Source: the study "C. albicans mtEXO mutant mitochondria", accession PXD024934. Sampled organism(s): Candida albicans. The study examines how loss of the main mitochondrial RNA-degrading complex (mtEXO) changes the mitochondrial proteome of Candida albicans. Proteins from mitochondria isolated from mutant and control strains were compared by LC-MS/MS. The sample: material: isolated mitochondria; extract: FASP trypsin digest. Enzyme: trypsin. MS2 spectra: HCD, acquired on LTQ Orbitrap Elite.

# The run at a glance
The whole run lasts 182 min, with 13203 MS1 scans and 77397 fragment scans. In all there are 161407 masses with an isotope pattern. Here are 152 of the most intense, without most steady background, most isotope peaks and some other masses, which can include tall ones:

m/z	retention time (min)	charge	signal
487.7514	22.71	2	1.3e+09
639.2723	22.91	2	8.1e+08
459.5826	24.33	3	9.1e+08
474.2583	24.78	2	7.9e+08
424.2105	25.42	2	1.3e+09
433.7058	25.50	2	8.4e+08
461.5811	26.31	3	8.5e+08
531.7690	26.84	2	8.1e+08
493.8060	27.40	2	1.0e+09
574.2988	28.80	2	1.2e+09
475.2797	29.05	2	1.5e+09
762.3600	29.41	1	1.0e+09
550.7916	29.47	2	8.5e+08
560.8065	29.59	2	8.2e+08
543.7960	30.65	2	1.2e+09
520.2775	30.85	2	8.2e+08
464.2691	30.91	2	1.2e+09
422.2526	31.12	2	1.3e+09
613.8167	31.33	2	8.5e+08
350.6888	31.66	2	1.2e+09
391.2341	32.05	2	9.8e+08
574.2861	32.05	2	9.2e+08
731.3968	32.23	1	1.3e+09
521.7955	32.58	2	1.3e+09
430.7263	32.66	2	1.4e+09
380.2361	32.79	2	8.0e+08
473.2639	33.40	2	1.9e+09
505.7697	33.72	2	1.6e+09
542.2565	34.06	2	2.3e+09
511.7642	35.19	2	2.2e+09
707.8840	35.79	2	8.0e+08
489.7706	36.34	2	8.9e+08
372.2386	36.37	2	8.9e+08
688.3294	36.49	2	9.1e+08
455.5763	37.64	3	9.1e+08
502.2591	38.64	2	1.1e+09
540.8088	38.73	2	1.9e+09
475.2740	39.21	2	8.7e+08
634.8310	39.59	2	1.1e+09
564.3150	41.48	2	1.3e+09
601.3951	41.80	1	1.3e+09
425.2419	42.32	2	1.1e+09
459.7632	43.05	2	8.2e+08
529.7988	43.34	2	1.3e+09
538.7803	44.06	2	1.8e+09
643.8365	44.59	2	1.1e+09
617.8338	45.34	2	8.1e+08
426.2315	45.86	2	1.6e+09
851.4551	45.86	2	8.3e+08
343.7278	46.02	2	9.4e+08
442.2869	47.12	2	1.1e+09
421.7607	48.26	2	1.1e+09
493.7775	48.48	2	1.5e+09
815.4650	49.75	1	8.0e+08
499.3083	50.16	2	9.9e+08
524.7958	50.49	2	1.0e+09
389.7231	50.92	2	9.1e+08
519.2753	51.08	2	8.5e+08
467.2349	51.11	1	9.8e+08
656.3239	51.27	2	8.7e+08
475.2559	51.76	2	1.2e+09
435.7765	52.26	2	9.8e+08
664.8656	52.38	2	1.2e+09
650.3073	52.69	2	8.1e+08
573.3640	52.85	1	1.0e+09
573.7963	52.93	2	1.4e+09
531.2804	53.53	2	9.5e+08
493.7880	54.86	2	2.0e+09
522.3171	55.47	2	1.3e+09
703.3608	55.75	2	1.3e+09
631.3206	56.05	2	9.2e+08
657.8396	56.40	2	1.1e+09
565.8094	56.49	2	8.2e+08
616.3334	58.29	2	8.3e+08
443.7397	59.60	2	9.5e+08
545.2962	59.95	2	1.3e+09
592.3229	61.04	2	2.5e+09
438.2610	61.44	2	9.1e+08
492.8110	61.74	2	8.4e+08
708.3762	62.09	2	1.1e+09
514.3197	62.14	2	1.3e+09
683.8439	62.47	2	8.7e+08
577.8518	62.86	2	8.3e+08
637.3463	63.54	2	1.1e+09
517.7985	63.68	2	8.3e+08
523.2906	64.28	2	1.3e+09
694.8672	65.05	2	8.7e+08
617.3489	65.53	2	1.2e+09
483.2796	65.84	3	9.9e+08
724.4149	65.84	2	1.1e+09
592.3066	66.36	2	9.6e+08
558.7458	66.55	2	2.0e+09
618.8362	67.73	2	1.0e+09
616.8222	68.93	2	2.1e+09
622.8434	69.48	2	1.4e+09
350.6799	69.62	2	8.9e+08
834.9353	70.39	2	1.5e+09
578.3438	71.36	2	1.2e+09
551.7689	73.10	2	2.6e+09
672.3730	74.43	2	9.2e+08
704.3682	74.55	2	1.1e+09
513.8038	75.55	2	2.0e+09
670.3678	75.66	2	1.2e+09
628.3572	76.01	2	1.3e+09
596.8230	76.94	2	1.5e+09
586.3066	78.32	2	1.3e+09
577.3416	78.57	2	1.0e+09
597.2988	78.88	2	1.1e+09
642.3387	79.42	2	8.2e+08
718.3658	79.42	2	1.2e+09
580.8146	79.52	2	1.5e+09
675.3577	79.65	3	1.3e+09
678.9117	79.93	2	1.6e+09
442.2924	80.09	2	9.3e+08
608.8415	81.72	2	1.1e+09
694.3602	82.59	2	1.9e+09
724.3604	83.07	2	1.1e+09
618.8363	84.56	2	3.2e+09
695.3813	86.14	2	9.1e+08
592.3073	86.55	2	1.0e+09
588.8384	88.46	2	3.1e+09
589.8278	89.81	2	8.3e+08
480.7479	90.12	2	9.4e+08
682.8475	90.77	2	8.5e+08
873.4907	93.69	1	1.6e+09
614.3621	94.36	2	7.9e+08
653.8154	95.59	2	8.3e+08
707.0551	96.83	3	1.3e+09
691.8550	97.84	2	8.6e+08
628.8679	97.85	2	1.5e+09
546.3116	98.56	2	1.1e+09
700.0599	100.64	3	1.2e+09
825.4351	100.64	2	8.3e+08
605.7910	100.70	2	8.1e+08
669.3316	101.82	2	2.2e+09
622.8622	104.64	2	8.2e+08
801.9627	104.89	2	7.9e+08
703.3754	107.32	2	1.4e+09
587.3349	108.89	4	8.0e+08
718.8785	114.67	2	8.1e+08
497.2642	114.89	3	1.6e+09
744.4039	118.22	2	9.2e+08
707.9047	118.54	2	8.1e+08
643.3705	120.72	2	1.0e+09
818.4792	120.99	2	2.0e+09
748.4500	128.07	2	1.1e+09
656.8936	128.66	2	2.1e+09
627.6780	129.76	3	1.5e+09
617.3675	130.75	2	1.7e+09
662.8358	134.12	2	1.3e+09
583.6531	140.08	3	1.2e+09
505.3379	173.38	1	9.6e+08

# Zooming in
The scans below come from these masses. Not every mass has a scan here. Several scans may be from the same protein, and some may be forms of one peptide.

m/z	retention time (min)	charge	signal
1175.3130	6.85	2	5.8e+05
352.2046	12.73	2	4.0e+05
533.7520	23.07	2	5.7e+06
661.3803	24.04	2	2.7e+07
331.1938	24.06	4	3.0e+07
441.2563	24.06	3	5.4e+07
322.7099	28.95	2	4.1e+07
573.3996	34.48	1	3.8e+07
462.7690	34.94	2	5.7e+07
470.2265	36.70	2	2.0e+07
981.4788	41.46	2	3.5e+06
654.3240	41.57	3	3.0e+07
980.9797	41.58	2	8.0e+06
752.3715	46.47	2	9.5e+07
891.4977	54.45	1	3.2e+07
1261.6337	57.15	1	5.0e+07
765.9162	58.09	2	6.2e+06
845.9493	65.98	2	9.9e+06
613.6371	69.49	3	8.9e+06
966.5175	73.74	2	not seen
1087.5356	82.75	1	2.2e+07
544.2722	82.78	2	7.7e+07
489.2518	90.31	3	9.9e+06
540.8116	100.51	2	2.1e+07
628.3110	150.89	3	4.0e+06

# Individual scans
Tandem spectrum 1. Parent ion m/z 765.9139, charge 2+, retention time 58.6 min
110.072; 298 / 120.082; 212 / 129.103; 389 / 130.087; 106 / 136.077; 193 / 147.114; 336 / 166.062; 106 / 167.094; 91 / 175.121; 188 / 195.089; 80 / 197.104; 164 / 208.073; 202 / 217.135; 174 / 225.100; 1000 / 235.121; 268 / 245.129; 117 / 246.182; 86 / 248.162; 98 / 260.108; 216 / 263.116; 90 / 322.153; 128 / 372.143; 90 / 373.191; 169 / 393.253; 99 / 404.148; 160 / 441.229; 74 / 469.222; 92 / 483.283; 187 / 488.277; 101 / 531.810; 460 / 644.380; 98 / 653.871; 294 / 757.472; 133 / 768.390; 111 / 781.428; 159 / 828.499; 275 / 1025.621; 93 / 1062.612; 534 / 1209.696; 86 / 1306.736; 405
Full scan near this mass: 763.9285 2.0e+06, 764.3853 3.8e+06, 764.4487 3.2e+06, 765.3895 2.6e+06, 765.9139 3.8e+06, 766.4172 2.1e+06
Call: SHPFPHAIVAGIER
How sure: 99%
Source protein: Large ribosomal subunit protein eL27 (RPL27A, A0A1D8PFG4)
Peaks accounted for: 110.07 is H immonium, 120.08 is F immonium, 175.12 is y(1), 197.10 is a(2), 217.14 is internal PF-CO, 225.10 is b(2), 235.12 is internal HP, 245.13 is internal PF, 322.15 is b(3), 441.23 is a(4), 469.22 is b(4), 483.28 is y(9) 2+, 531.81 is y(10) 2+, 644.38 is y(6), 653.87 is y(12) 2+, 828.50 is y(8), 1062.61 is y(10), 1306.74 is y(12)

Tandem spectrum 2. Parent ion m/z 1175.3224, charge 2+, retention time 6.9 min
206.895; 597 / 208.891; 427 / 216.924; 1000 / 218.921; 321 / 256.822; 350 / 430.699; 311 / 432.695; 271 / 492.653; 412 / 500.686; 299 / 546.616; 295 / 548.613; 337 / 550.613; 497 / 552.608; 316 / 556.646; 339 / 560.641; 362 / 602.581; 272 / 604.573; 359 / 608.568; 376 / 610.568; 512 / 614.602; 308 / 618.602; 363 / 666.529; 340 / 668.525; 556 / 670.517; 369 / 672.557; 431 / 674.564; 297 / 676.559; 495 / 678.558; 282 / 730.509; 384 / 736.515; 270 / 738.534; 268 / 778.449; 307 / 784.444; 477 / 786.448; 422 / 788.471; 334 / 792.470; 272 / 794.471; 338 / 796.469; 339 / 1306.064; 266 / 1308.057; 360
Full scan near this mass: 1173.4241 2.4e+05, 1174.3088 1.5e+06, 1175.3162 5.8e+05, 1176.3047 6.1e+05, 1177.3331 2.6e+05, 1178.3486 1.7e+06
Call: no confident match

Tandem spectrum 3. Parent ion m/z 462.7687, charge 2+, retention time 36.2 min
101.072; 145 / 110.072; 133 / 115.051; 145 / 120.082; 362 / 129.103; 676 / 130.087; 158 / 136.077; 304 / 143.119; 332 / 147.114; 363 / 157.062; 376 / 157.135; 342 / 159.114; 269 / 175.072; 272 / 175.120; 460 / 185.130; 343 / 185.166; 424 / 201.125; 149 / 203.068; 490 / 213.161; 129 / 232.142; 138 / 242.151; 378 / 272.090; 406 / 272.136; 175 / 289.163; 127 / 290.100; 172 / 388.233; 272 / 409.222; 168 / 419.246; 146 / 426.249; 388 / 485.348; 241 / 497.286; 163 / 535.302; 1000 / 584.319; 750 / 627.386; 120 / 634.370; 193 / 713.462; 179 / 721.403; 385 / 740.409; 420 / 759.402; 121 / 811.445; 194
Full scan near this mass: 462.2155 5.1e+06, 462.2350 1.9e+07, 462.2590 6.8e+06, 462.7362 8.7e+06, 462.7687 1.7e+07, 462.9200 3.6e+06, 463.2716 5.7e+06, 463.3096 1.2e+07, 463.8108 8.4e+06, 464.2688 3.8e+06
Call: LGAVFYVR
How sure: 60%
Alternatives: LAGVFYVR - 30%
Source protein: amidase (CAALFM_C702920WA, A0A1D8PR62), if the peptide is right
Peaks accounted for, assuming the first: 120.08 is F immonium, 136.08 is Y immonium, 143.12 is a(2), 175.12 is y(1), 242.15 is b(3), 584.32 is y(4), 811.45 is y(7)

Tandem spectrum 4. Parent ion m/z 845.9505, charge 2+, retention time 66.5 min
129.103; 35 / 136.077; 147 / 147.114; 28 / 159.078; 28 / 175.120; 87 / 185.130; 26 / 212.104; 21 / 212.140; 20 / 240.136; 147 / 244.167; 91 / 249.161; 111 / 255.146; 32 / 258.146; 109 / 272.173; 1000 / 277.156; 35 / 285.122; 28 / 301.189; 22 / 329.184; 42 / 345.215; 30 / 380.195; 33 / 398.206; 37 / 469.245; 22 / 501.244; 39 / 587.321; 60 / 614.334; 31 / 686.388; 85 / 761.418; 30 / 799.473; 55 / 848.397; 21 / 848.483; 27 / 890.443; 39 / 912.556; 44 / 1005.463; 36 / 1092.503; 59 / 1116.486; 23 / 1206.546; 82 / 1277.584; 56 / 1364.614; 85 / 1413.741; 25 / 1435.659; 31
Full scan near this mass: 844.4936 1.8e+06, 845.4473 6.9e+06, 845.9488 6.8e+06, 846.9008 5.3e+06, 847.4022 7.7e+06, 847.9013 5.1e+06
Call: LYGSNNELIVNQTPK picked at isotope +1
How sure: 99%
Source protein: IPO4/5-like TPR repeats domain-containing protein (CAALFM_C105630CA, A0A1D8PDL7)
Peaks accounted for: 129.10 is y(1)-H2O, 136.08 is Y immonium, 147.11 is y(1), 244.17 is y(2), 249.16 is a(2), 277.16 is b(2), 345.22 is y(3), 587.32 is y(5), 686.39 is y(6), 799.47 is y(7), 912.56 is y(8), 1413.74 is y(13)

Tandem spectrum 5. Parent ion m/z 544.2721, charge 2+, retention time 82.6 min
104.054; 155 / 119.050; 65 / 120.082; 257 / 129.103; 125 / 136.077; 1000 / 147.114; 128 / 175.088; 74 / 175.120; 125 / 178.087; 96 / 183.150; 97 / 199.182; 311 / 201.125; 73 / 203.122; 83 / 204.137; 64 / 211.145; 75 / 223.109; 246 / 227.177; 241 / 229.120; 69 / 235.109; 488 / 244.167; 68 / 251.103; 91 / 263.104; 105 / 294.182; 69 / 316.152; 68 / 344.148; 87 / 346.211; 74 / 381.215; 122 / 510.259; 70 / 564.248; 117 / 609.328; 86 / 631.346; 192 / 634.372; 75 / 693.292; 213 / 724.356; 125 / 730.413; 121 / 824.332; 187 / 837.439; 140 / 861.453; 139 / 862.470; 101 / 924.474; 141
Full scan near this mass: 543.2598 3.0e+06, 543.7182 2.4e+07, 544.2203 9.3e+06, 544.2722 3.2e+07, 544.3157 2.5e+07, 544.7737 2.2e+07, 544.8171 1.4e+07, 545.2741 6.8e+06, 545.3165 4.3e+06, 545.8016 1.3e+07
Call: YSLDVESFK
How sure: 99%
Source protein: Large ribosomal subunit protein eL27 (RPL27A, A0A1D8PFG4)
Peaks accounted for: 120.08 is F immonium, 129.10 is y(1)-H2O, 136.08 is Y immonium, 147.11 is y(1), 201.13 is internal SL, 223.11 is a(2), 229.12 is internal LD, 235.11 is internal SF, 251.10 is b(2), 294.18 is y(2), 316.15 is internal SLD, 344.15 is internal DVE, 381.22 is y(3), 510.26 is y(4), 609.33 is y(5), 724.36 is y(6), 837.44 is y(7), 924.47 is y(8)

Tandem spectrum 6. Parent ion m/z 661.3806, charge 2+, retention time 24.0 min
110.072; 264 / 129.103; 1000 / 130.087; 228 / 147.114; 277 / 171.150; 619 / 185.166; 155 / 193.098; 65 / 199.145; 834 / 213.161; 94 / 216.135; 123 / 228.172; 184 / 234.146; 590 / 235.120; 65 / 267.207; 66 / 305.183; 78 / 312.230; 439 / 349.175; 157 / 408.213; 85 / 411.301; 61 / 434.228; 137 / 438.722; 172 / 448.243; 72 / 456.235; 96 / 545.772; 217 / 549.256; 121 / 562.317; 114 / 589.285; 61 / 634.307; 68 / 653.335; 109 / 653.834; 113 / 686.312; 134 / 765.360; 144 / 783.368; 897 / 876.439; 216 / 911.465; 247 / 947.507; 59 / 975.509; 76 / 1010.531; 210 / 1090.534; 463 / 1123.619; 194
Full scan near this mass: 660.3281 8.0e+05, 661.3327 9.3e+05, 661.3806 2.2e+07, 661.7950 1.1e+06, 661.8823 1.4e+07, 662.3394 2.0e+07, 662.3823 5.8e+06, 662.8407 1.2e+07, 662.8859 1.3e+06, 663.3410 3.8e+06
Call: VVIVKPHDEGTK
How sure: 99%
Source protein: Large ribosomal subunit protein eL27 (RPL27A, A0A1D8PFG4)
Peaks accounted for: 110.07 is H immonium, 129.10 is y(1)-H2O, 130.09 is y(1)-NH3, 147.11 is y(1), 171.15 is a(2), 185.17 is internal VI-CO, 199.15 is b(2), 213.16 is internal VI, 228.17 is internal VK, 235.12 is internal PH, 305.18 is y(3), 312.23 is b(3), 411.30 is b(4), 434.23 is y(4), 456.24 is y(8) 2+, 549.26 is y(5), 562.32 is y(10) 2+, 686.31 is y(6), 765.36 is y(7)-H2O, 783.37 is y(7), 911.47 is y(8), 1010.53 is y(9), 1123.62 is y(10)
Probable co-eluting peptide: HNRPEIEVDSK, 2+, precursor 662.34. Ions: 234.15 is y(2), 349.18 is y(3), 408.21 is b(3), 448.24 is y(4), 634.31 is b(5), 876.44 is b(7), 975.51 is b(8), 1090.53 is b(9)

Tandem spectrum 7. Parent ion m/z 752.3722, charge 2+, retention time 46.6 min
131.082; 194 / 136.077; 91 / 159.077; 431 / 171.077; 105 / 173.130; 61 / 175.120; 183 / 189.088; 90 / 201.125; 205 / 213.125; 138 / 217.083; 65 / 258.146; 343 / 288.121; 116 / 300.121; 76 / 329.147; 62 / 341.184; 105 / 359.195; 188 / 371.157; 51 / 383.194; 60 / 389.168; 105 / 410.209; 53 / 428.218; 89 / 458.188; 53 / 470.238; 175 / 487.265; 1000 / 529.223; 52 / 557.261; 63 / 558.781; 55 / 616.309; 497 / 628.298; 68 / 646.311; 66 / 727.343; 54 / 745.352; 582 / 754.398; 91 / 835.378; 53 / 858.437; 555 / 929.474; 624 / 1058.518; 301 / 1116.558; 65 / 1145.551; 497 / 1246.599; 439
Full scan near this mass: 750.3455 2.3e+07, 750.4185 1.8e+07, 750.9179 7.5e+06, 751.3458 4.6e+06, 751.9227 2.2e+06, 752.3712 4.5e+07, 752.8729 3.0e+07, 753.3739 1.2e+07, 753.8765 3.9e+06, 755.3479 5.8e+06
Call: SAVTSEALEEPSQR
How sure: 99%
Source protein: Large ribosomal subunit protein eL27 (RPL27A, A0A1D8PFG4)
Peaks accounted for: 131.08 is a(2), 159.08 is b(2), 171.08 is internal TS-H2O, 173.13 is internal VT-CO, 175.12 is y(1), 189.09 is internal TS, 201.13 is internal VT, 217.08 is internal SE, 258.15 is b(3), 288.12 is internal SEA, 341.18 is b(4)-H2O, 359.20 is b(4), 389.17 is internal TSEA, 428.22 is b(5)-H2O, 470.24 is y(4)-NH3, 487.27 is y(4), 557.26 is b(6)-H2O, 616.31 is y(5), 628.30 is b(7)-H2O, 646.31 is b(7), 727.34 is y(6)-H2O, 745.35 is y(6), 858.44 is y(7), 929.47 is y(8), 1058.52 is y(9), 1145.55 is y(10), 1246.60 is y(11)

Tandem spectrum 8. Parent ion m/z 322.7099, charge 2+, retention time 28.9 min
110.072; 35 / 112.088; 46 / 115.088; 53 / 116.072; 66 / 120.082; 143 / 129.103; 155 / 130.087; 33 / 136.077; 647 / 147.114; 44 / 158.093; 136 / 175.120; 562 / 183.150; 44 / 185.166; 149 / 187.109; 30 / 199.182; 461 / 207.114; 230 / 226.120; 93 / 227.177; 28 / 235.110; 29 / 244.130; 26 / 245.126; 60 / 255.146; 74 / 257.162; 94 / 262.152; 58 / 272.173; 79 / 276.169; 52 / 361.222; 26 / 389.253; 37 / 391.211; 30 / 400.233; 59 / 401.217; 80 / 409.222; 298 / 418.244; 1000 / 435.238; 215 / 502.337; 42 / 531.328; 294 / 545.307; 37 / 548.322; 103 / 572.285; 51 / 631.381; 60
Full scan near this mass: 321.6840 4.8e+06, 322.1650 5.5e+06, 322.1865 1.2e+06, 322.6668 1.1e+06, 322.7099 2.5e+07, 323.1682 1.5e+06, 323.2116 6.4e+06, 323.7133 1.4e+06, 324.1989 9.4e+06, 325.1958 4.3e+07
Call: unknown

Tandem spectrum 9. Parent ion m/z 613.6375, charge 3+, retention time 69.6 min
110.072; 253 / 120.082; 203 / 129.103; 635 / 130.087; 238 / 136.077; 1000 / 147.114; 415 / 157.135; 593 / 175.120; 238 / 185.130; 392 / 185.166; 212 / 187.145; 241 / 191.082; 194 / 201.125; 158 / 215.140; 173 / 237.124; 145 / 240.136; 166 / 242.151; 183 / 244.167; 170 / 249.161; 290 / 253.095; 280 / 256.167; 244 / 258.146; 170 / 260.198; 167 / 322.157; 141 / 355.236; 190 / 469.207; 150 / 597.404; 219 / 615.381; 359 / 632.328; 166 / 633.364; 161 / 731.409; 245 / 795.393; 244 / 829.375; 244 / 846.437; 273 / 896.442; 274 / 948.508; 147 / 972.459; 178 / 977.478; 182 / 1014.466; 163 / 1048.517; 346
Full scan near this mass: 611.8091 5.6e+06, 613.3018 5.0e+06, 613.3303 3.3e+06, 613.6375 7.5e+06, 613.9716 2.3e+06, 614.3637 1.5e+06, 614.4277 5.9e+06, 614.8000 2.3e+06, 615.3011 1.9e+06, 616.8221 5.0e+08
Call: no reliable match

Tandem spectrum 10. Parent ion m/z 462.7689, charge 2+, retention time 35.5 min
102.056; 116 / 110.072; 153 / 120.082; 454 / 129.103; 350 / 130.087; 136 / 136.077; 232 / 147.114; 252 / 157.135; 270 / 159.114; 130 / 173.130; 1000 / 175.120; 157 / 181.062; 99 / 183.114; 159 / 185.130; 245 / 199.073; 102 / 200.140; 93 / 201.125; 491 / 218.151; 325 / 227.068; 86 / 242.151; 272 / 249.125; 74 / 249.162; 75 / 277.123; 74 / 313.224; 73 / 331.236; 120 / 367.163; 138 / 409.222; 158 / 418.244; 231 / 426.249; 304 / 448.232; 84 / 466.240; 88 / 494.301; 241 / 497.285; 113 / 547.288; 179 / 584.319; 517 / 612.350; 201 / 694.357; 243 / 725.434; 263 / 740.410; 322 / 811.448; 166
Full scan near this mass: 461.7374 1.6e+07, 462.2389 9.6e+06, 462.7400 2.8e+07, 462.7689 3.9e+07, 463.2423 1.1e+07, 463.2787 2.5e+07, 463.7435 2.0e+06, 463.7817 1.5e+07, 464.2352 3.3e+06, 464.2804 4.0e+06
Call: LGAVFYVR
How sure: 75%
Alternatives: LAGVFYVR - 15%
Source protein: amidase (CAALFM_C702920WA, A0A1D8PR62), if the peptide is right
Peaks accounted for, assuming the first: 120.08 is F immonium, 136.08 is Y immonium, 175.12 is y(1), 242.15 is b(3), 584.32 is y(4), 811.45 is y(7)

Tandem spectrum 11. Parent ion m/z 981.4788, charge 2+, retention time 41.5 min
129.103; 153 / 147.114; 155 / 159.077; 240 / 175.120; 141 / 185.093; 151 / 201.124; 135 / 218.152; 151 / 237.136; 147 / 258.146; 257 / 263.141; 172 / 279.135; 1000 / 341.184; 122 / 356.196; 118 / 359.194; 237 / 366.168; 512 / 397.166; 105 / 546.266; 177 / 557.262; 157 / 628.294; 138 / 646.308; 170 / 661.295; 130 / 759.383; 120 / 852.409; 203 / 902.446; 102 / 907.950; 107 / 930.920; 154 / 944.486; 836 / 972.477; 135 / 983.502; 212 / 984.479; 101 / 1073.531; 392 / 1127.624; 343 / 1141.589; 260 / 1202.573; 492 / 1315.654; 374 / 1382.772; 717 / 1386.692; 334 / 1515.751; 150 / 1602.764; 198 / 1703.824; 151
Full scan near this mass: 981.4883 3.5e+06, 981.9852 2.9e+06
Call: SAVTSEALEEPSQREEAK picked at isotope +1
How sure: 99%
Source protein: Large ribosomal subunit protein eL27 (RPL27A, A0A1D8PFG4)
Peaks accounted for: 129.10 is y(1)-H2O, 147.11 is y(1), 159.08 is b(2), 185.09 is internal PS, 201.12 is y(2)-NH3, 218.15 is y(2), 258.15 is b(3), 341.18 is b(4)-H2O, 359.19 is b(4), 557.26 is b(6)-H2O, 628.29 is b(7)-H2O, 646.31 is b(7), 852.41 is y(15) 2+, 944.49 is y(8), 972.48 is prec-NH3 2+, 1073.53 is y(9), 1202.57 is y(10), 1315.65 is y(11), 1386.69 is y(12), 1602.76 is y(14), 1703.82 is y(15)

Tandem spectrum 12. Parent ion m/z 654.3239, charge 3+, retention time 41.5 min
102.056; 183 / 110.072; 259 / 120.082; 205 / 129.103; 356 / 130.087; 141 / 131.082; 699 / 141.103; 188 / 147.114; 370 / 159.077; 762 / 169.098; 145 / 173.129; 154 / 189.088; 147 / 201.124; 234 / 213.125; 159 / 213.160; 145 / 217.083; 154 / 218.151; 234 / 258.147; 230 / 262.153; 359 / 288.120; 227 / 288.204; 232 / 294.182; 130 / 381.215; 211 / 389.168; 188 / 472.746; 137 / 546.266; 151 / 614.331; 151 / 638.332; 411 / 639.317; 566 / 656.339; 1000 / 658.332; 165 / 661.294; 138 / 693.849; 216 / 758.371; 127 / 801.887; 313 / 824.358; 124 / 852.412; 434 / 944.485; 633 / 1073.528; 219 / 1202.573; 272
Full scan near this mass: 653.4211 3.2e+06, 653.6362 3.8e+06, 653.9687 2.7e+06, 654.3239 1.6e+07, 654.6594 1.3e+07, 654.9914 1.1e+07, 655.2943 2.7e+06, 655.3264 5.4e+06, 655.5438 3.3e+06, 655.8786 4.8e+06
Relative to scan 7, the neutral mass is about 457.22 Da heavier. Shared peaks include scan 7's b(2) and b(3). Moved by the same mass: scan 7's y(4) to 944.49 (y(8) here), y(5) to 1073.53 (y(9) here), y(6) to 1202.57 (y(10) here).
Call: SAVTSEALEEPSQREEAK
How sure: 99%
Source protein: Large ribosomal subunit protein eL27 (RPL27A, A0A1D8PFG4)
Peaks accounted for: 102.06 is E immonium, 129.10 is y(1)-H2O, 130.09 is y(1)-NH3, 131.08 is a(2), 147.11 is y(1), 159.08 is b(2), 189.09 is internal TS, 201.12 is y(2)-NH3, 217.08 is internal SE, 218.15 is y(2), 258.15 is b(3), 288.12 is internal SEA, 389.17 is internal TSEA, 472.75 is y(8) 2+, 614.33 is y(5)-H2O, 658.33 is y(11) 2+, 693.85 is y(12) 2+, 758.37 is y(13) 2+, 801.89 is y(14) 2+, 852.41 is y(15) 2+, 944.49 is y(8), 1073.53 is y(9), 1202.57 is y(10)

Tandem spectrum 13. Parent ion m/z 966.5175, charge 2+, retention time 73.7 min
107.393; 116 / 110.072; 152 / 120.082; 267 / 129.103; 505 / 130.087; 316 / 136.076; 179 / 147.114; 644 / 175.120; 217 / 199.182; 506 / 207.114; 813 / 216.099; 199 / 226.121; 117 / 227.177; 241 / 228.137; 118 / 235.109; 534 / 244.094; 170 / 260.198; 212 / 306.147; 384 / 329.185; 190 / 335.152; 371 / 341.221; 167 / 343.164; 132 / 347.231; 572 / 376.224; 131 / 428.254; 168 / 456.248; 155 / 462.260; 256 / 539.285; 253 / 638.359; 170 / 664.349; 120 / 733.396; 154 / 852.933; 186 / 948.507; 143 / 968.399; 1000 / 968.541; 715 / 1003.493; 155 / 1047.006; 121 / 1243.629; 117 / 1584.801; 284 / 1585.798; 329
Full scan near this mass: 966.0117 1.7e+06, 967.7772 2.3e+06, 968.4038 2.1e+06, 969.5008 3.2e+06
Call: LINESTLGREENIDSLK picked at isotope +1
How sure: 90%
Source protein: IPO4/5-like TPR repeats domain-containing protein (CAALFM_C105630CA, A0A1D8PDL7)
Peaks accounted for: 129.10 is y(1)-H2O, 130.09 is y(1)-NH3, 147.11 is y(1), 199.18 is a(2), 227.18 is b(2), 260.20 is y(2), 341.22 is b(3), 343.16 is internal NID, 347.23 is y(3), 462.26 is y(4), 539.29 is b(5)-H2O, 852.93 is y(15) 2+, 1584.80 is b(14), 1585.80 is b(14) isotope

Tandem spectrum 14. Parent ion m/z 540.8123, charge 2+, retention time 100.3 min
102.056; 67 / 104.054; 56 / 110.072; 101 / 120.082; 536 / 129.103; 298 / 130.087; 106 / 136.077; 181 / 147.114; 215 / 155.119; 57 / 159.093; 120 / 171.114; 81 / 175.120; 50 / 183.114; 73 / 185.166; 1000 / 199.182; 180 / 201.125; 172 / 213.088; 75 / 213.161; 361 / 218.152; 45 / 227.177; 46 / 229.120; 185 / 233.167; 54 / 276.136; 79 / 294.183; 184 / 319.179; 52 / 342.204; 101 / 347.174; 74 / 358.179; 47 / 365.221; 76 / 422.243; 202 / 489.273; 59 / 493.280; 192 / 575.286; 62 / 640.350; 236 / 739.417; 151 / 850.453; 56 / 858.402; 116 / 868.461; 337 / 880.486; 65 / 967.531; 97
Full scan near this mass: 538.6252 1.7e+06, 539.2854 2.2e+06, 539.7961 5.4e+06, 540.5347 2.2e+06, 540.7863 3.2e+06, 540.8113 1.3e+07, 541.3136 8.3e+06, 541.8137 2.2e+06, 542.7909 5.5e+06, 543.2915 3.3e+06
Call: IVEVFAGAFK
How sure: 99%
Source protein: IPO4/5-like TPR repeats domain-containing protein (CAALFM_C105630CA, A0A1D8PDL7)
Peaks accounted for: 102.06 is E immonium, 120.08 is F immonium, 129.10 is y(1)-H2O, 130.09 is y(1)-NH3, 147.11 is y(1), 185.17 is a(2), 201.13 is internal VE-CO, 213.16 is b(2), 229.12 is internal VE, 276.14 is internal FAG, 294.18 is y(2), 342.20 is b(3), 347.17 is internal FAGA, 365.22 is y(3), 422.24 is y(4), 493.28 is y(5), 640.35 is y(6), 739.42 is y(7), 850.45 is y(8)-H2O, 868.46 is y(8), 967.53 is y(9)

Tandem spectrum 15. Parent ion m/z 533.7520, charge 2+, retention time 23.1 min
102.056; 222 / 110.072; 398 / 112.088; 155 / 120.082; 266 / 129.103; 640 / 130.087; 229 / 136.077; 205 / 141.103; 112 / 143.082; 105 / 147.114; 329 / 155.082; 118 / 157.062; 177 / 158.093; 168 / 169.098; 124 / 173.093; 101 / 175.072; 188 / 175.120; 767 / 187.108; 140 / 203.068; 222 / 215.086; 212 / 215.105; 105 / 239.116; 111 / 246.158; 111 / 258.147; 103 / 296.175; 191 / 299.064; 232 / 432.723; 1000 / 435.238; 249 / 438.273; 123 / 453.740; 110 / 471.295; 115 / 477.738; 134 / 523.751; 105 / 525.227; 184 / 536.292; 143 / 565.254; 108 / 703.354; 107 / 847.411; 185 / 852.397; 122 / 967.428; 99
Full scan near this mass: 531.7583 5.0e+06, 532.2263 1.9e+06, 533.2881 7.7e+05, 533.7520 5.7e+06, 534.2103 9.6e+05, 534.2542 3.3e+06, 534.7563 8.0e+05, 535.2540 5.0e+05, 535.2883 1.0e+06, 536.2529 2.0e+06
Call: VDSSLSSDEK
How sure: 90%
Source protein: Uncharacterized protein (CAALFM_C303740WA, Q59SS6)
Peaks accounted for: 102.06 is E immonium, 129.10 is y(1)-H2O, 130.09 is y(1)-NH3, 147.11 is y(1), 187.11 is a(2), 215.11 is b(2), 258.15 is y(2)-H2O, 565.25 is y(5), 852.40 is y(8), 967.43 is y(9)

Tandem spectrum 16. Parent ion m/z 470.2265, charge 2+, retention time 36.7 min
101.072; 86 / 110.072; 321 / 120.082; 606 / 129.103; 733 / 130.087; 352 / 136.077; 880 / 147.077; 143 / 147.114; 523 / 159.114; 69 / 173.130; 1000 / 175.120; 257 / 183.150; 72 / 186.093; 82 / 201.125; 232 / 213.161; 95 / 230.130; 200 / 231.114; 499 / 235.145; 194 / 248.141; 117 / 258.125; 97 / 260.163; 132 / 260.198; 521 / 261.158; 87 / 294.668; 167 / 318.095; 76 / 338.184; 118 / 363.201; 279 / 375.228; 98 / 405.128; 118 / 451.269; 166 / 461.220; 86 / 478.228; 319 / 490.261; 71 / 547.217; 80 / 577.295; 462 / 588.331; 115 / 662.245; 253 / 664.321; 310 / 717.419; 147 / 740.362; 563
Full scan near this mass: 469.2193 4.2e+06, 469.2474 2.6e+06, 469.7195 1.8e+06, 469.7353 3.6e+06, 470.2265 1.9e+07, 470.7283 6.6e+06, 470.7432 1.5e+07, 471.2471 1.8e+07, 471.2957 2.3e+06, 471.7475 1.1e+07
Call: QFSSDDLK
How sure: 85%
Alternatives: another sequence or form - 15%
Source protein: IPO4/5-like TPR repeats domain-containing protein (CAALFM_C105630CA, A0A1D8PDL7)
Peaks accounted for: 101.07 is a(1), 120.08 is F immonium, 129.10 is y(1)-H2O, 130.09 is y(1)-NH3, 147.11 is y(1), 248.14 is a(2), 258.13 is b(2)-H2O, 260.20 is y(2), 318.10 is internal SDD, 375.23 is y(3), 405.13 is internal SSDD, 461.22 is prec-H2O 2+, 547.22 is b(5)-H2O, 662.25 is b(6)-H2O, 664.32 is y(6)
Probable co-eluting peptide: SLYVDTSR, 2+, precursor 470.74. Ions: 175.12 is y(1), 201.13 is b(2), 363.20 is y(3), 478.23 is y(4), 577.30 is y(5), 740.36 is y(6)

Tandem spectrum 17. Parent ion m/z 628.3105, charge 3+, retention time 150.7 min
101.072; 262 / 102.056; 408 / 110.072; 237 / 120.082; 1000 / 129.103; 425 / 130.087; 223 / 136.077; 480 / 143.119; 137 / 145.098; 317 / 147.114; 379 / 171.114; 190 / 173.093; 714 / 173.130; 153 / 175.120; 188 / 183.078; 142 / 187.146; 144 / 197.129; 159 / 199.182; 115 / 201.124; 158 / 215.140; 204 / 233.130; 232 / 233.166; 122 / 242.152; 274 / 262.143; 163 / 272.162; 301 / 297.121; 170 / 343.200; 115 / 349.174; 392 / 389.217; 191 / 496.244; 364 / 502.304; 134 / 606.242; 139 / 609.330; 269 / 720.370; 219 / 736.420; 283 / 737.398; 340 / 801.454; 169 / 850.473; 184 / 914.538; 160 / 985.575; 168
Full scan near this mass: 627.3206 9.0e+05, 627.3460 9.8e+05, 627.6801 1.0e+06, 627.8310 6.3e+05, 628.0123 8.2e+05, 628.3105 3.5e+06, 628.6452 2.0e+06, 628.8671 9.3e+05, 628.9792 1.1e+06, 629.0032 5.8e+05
Call: EANPYSEELLQIFSDK
How sure: 90%
Source protein: IPO4/5-like TPR repeats domain-containing protein (CAALFM_C105630CA, A0A1D8PDL7)
Peaks accounted for: 101.07 is Q immonium, 102.06 is a(1), 120.08 is F immonium, 129.10 is y(1)-H2O, 130.09 is y(1)-NH3, 136.08 is Y immonium, 147.11 is y(1), 173.09 is a(2), 183.08 is b(2)-H2O, 242.15 is internal LQ, 262.14 is y(2), 297.12 is b(3)-H2O, 349.17 is y(3), 496.24 is y(4), 606.24 is internal PYSEE, 609.33 is y(5), 850.47 is y(7)
Probable co-eluting peptide: TAVALDAILNQK, 2+, precursor 628.87. Ions: 272.16 is b(3), 343.20 is b(4), 389.22 is y(3), 502.30 is y(4), 801.45 is y(7), 914.54 is y(8), 985.58 is y(9)

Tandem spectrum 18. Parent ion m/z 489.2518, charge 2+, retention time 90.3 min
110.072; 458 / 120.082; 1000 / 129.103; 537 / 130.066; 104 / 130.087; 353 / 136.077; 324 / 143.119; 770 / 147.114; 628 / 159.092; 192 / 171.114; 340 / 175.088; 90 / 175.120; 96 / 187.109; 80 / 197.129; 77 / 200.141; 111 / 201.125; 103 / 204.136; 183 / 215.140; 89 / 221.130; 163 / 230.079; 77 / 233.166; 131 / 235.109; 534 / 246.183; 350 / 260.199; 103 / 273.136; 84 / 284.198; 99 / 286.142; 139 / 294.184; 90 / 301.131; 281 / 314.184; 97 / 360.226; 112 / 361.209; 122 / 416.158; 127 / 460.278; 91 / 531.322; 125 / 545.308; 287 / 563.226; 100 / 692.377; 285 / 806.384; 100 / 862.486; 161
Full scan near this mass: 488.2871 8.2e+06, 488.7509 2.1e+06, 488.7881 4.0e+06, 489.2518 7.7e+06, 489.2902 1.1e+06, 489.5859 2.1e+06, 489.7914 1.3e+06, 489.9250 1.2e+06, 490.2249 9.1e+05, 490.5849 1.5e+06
Call: no peptide assigned

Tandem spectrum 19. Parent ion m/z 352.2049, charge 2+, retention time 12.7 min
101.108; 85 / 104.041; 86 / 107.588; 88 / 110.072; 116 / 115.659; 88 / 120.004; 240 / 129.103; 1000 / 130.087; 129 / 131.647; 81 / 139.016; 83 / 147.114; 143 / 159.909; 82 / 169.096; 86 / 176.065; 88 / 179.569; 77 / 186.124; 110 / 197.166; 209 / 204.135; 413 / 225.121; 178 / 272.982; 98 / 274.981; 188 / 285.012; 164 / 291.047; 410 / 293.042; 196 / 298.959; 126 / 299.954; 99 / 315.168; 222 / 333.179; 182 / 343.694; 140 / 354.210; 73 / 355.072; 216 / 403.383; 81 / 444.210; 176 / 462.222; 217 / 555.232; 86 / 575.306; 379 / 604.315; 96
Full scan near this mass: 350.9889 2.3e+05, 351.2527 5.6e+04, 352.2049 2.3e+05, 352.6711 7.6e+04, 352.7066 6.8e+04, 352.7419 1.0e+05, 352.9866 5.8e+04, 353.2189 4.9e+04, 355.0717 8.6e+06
Call: unassigned

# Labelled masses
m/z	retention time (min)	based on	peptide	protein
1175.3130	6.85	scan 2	unlabelled	-
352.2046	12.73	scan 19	unlabelled	-
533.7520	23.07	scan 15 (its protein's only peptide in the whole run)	VDSSLSSDEK	Uncharacterized protein (Q59SS6) (rests on one peptide)
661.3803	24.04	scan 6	VVIVKPHDEGTK	RPL27A
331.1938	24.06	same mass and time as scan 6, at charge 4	VVIVKPHDEGTK	RPL27A
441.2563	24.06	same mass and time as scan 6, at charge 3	VVIVKPHDEGTK	RPL27A
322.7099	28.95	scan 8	unlabelled	-
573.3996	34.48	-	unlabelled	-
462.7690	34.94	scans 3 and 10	LGAVFYVR (uncertain)	amidase (A0A1D8PR62), if the peptide is right
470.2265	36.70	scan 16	QFSSDDLK	IPO4/5-like TPR repeats domain-containing protein (A0A1D8PDL7)
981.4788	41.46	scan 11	SAVTSEALEEPSQREEAK picked at isotope +1	RPL27A
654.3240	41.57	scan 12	SAVTSEALEEPSQREEAK	RPL27A
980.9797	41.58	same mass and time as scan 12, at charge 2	SAVTSEALEEPSQREEAK	RPL27A
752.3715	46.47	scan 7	SAVTSEALEEPSQR	RPL27A
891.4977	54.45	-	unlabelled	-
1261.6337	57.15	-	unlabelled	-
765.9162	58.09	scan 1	SHPFPHAIVAGIER	RPL27A
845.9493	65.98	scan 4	LYGSNNELIVNQTPK picked at isotope +1	IPO4/5-like TPR repeats domain-containing protein (A0A1D8PDL7)
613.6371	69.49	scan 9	unlabelled	-
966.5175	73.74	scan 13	LINESTLGREENIDSLK picked at isotope +1	IPO4/5-like TPR repeats domain-containing protein (A0A1D8PDL7)
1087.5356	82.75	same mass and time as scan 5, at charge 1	YSLDVESFK	RPL27A
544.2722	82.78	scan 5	YSLDVESFK	RPL27A
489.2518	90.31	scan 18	unlabelled	-
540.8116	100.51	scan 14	IVEVFAGAFK	IPO4/5-like TPR repeats domain-containing protein (A0A1D8PDL7)
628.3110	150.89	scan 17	EANPYSEELLQIFSDK	IPO4/5-like TPR repeats domain-containing protein (A0A1D8PDL7)

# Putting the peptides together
- Scans 1, 5, 6, 7, 11 and 12: 5 peptides of Large ribosomal subunit protein eL27 (RPL27A, A0A1D8PFG4). These scans cover residues 23-48 and 85-111 of its 136 residues.
- Scans 4, 13, 14, 16 and 17: 5 peptides of IPO4/5-like TPR repeats domain-containing protein (CAALFM_C105630CA, A0A1D8PDL7). These scans cover residues 893-908, 1024-1048 and 1056-1080 of its 1109 residues.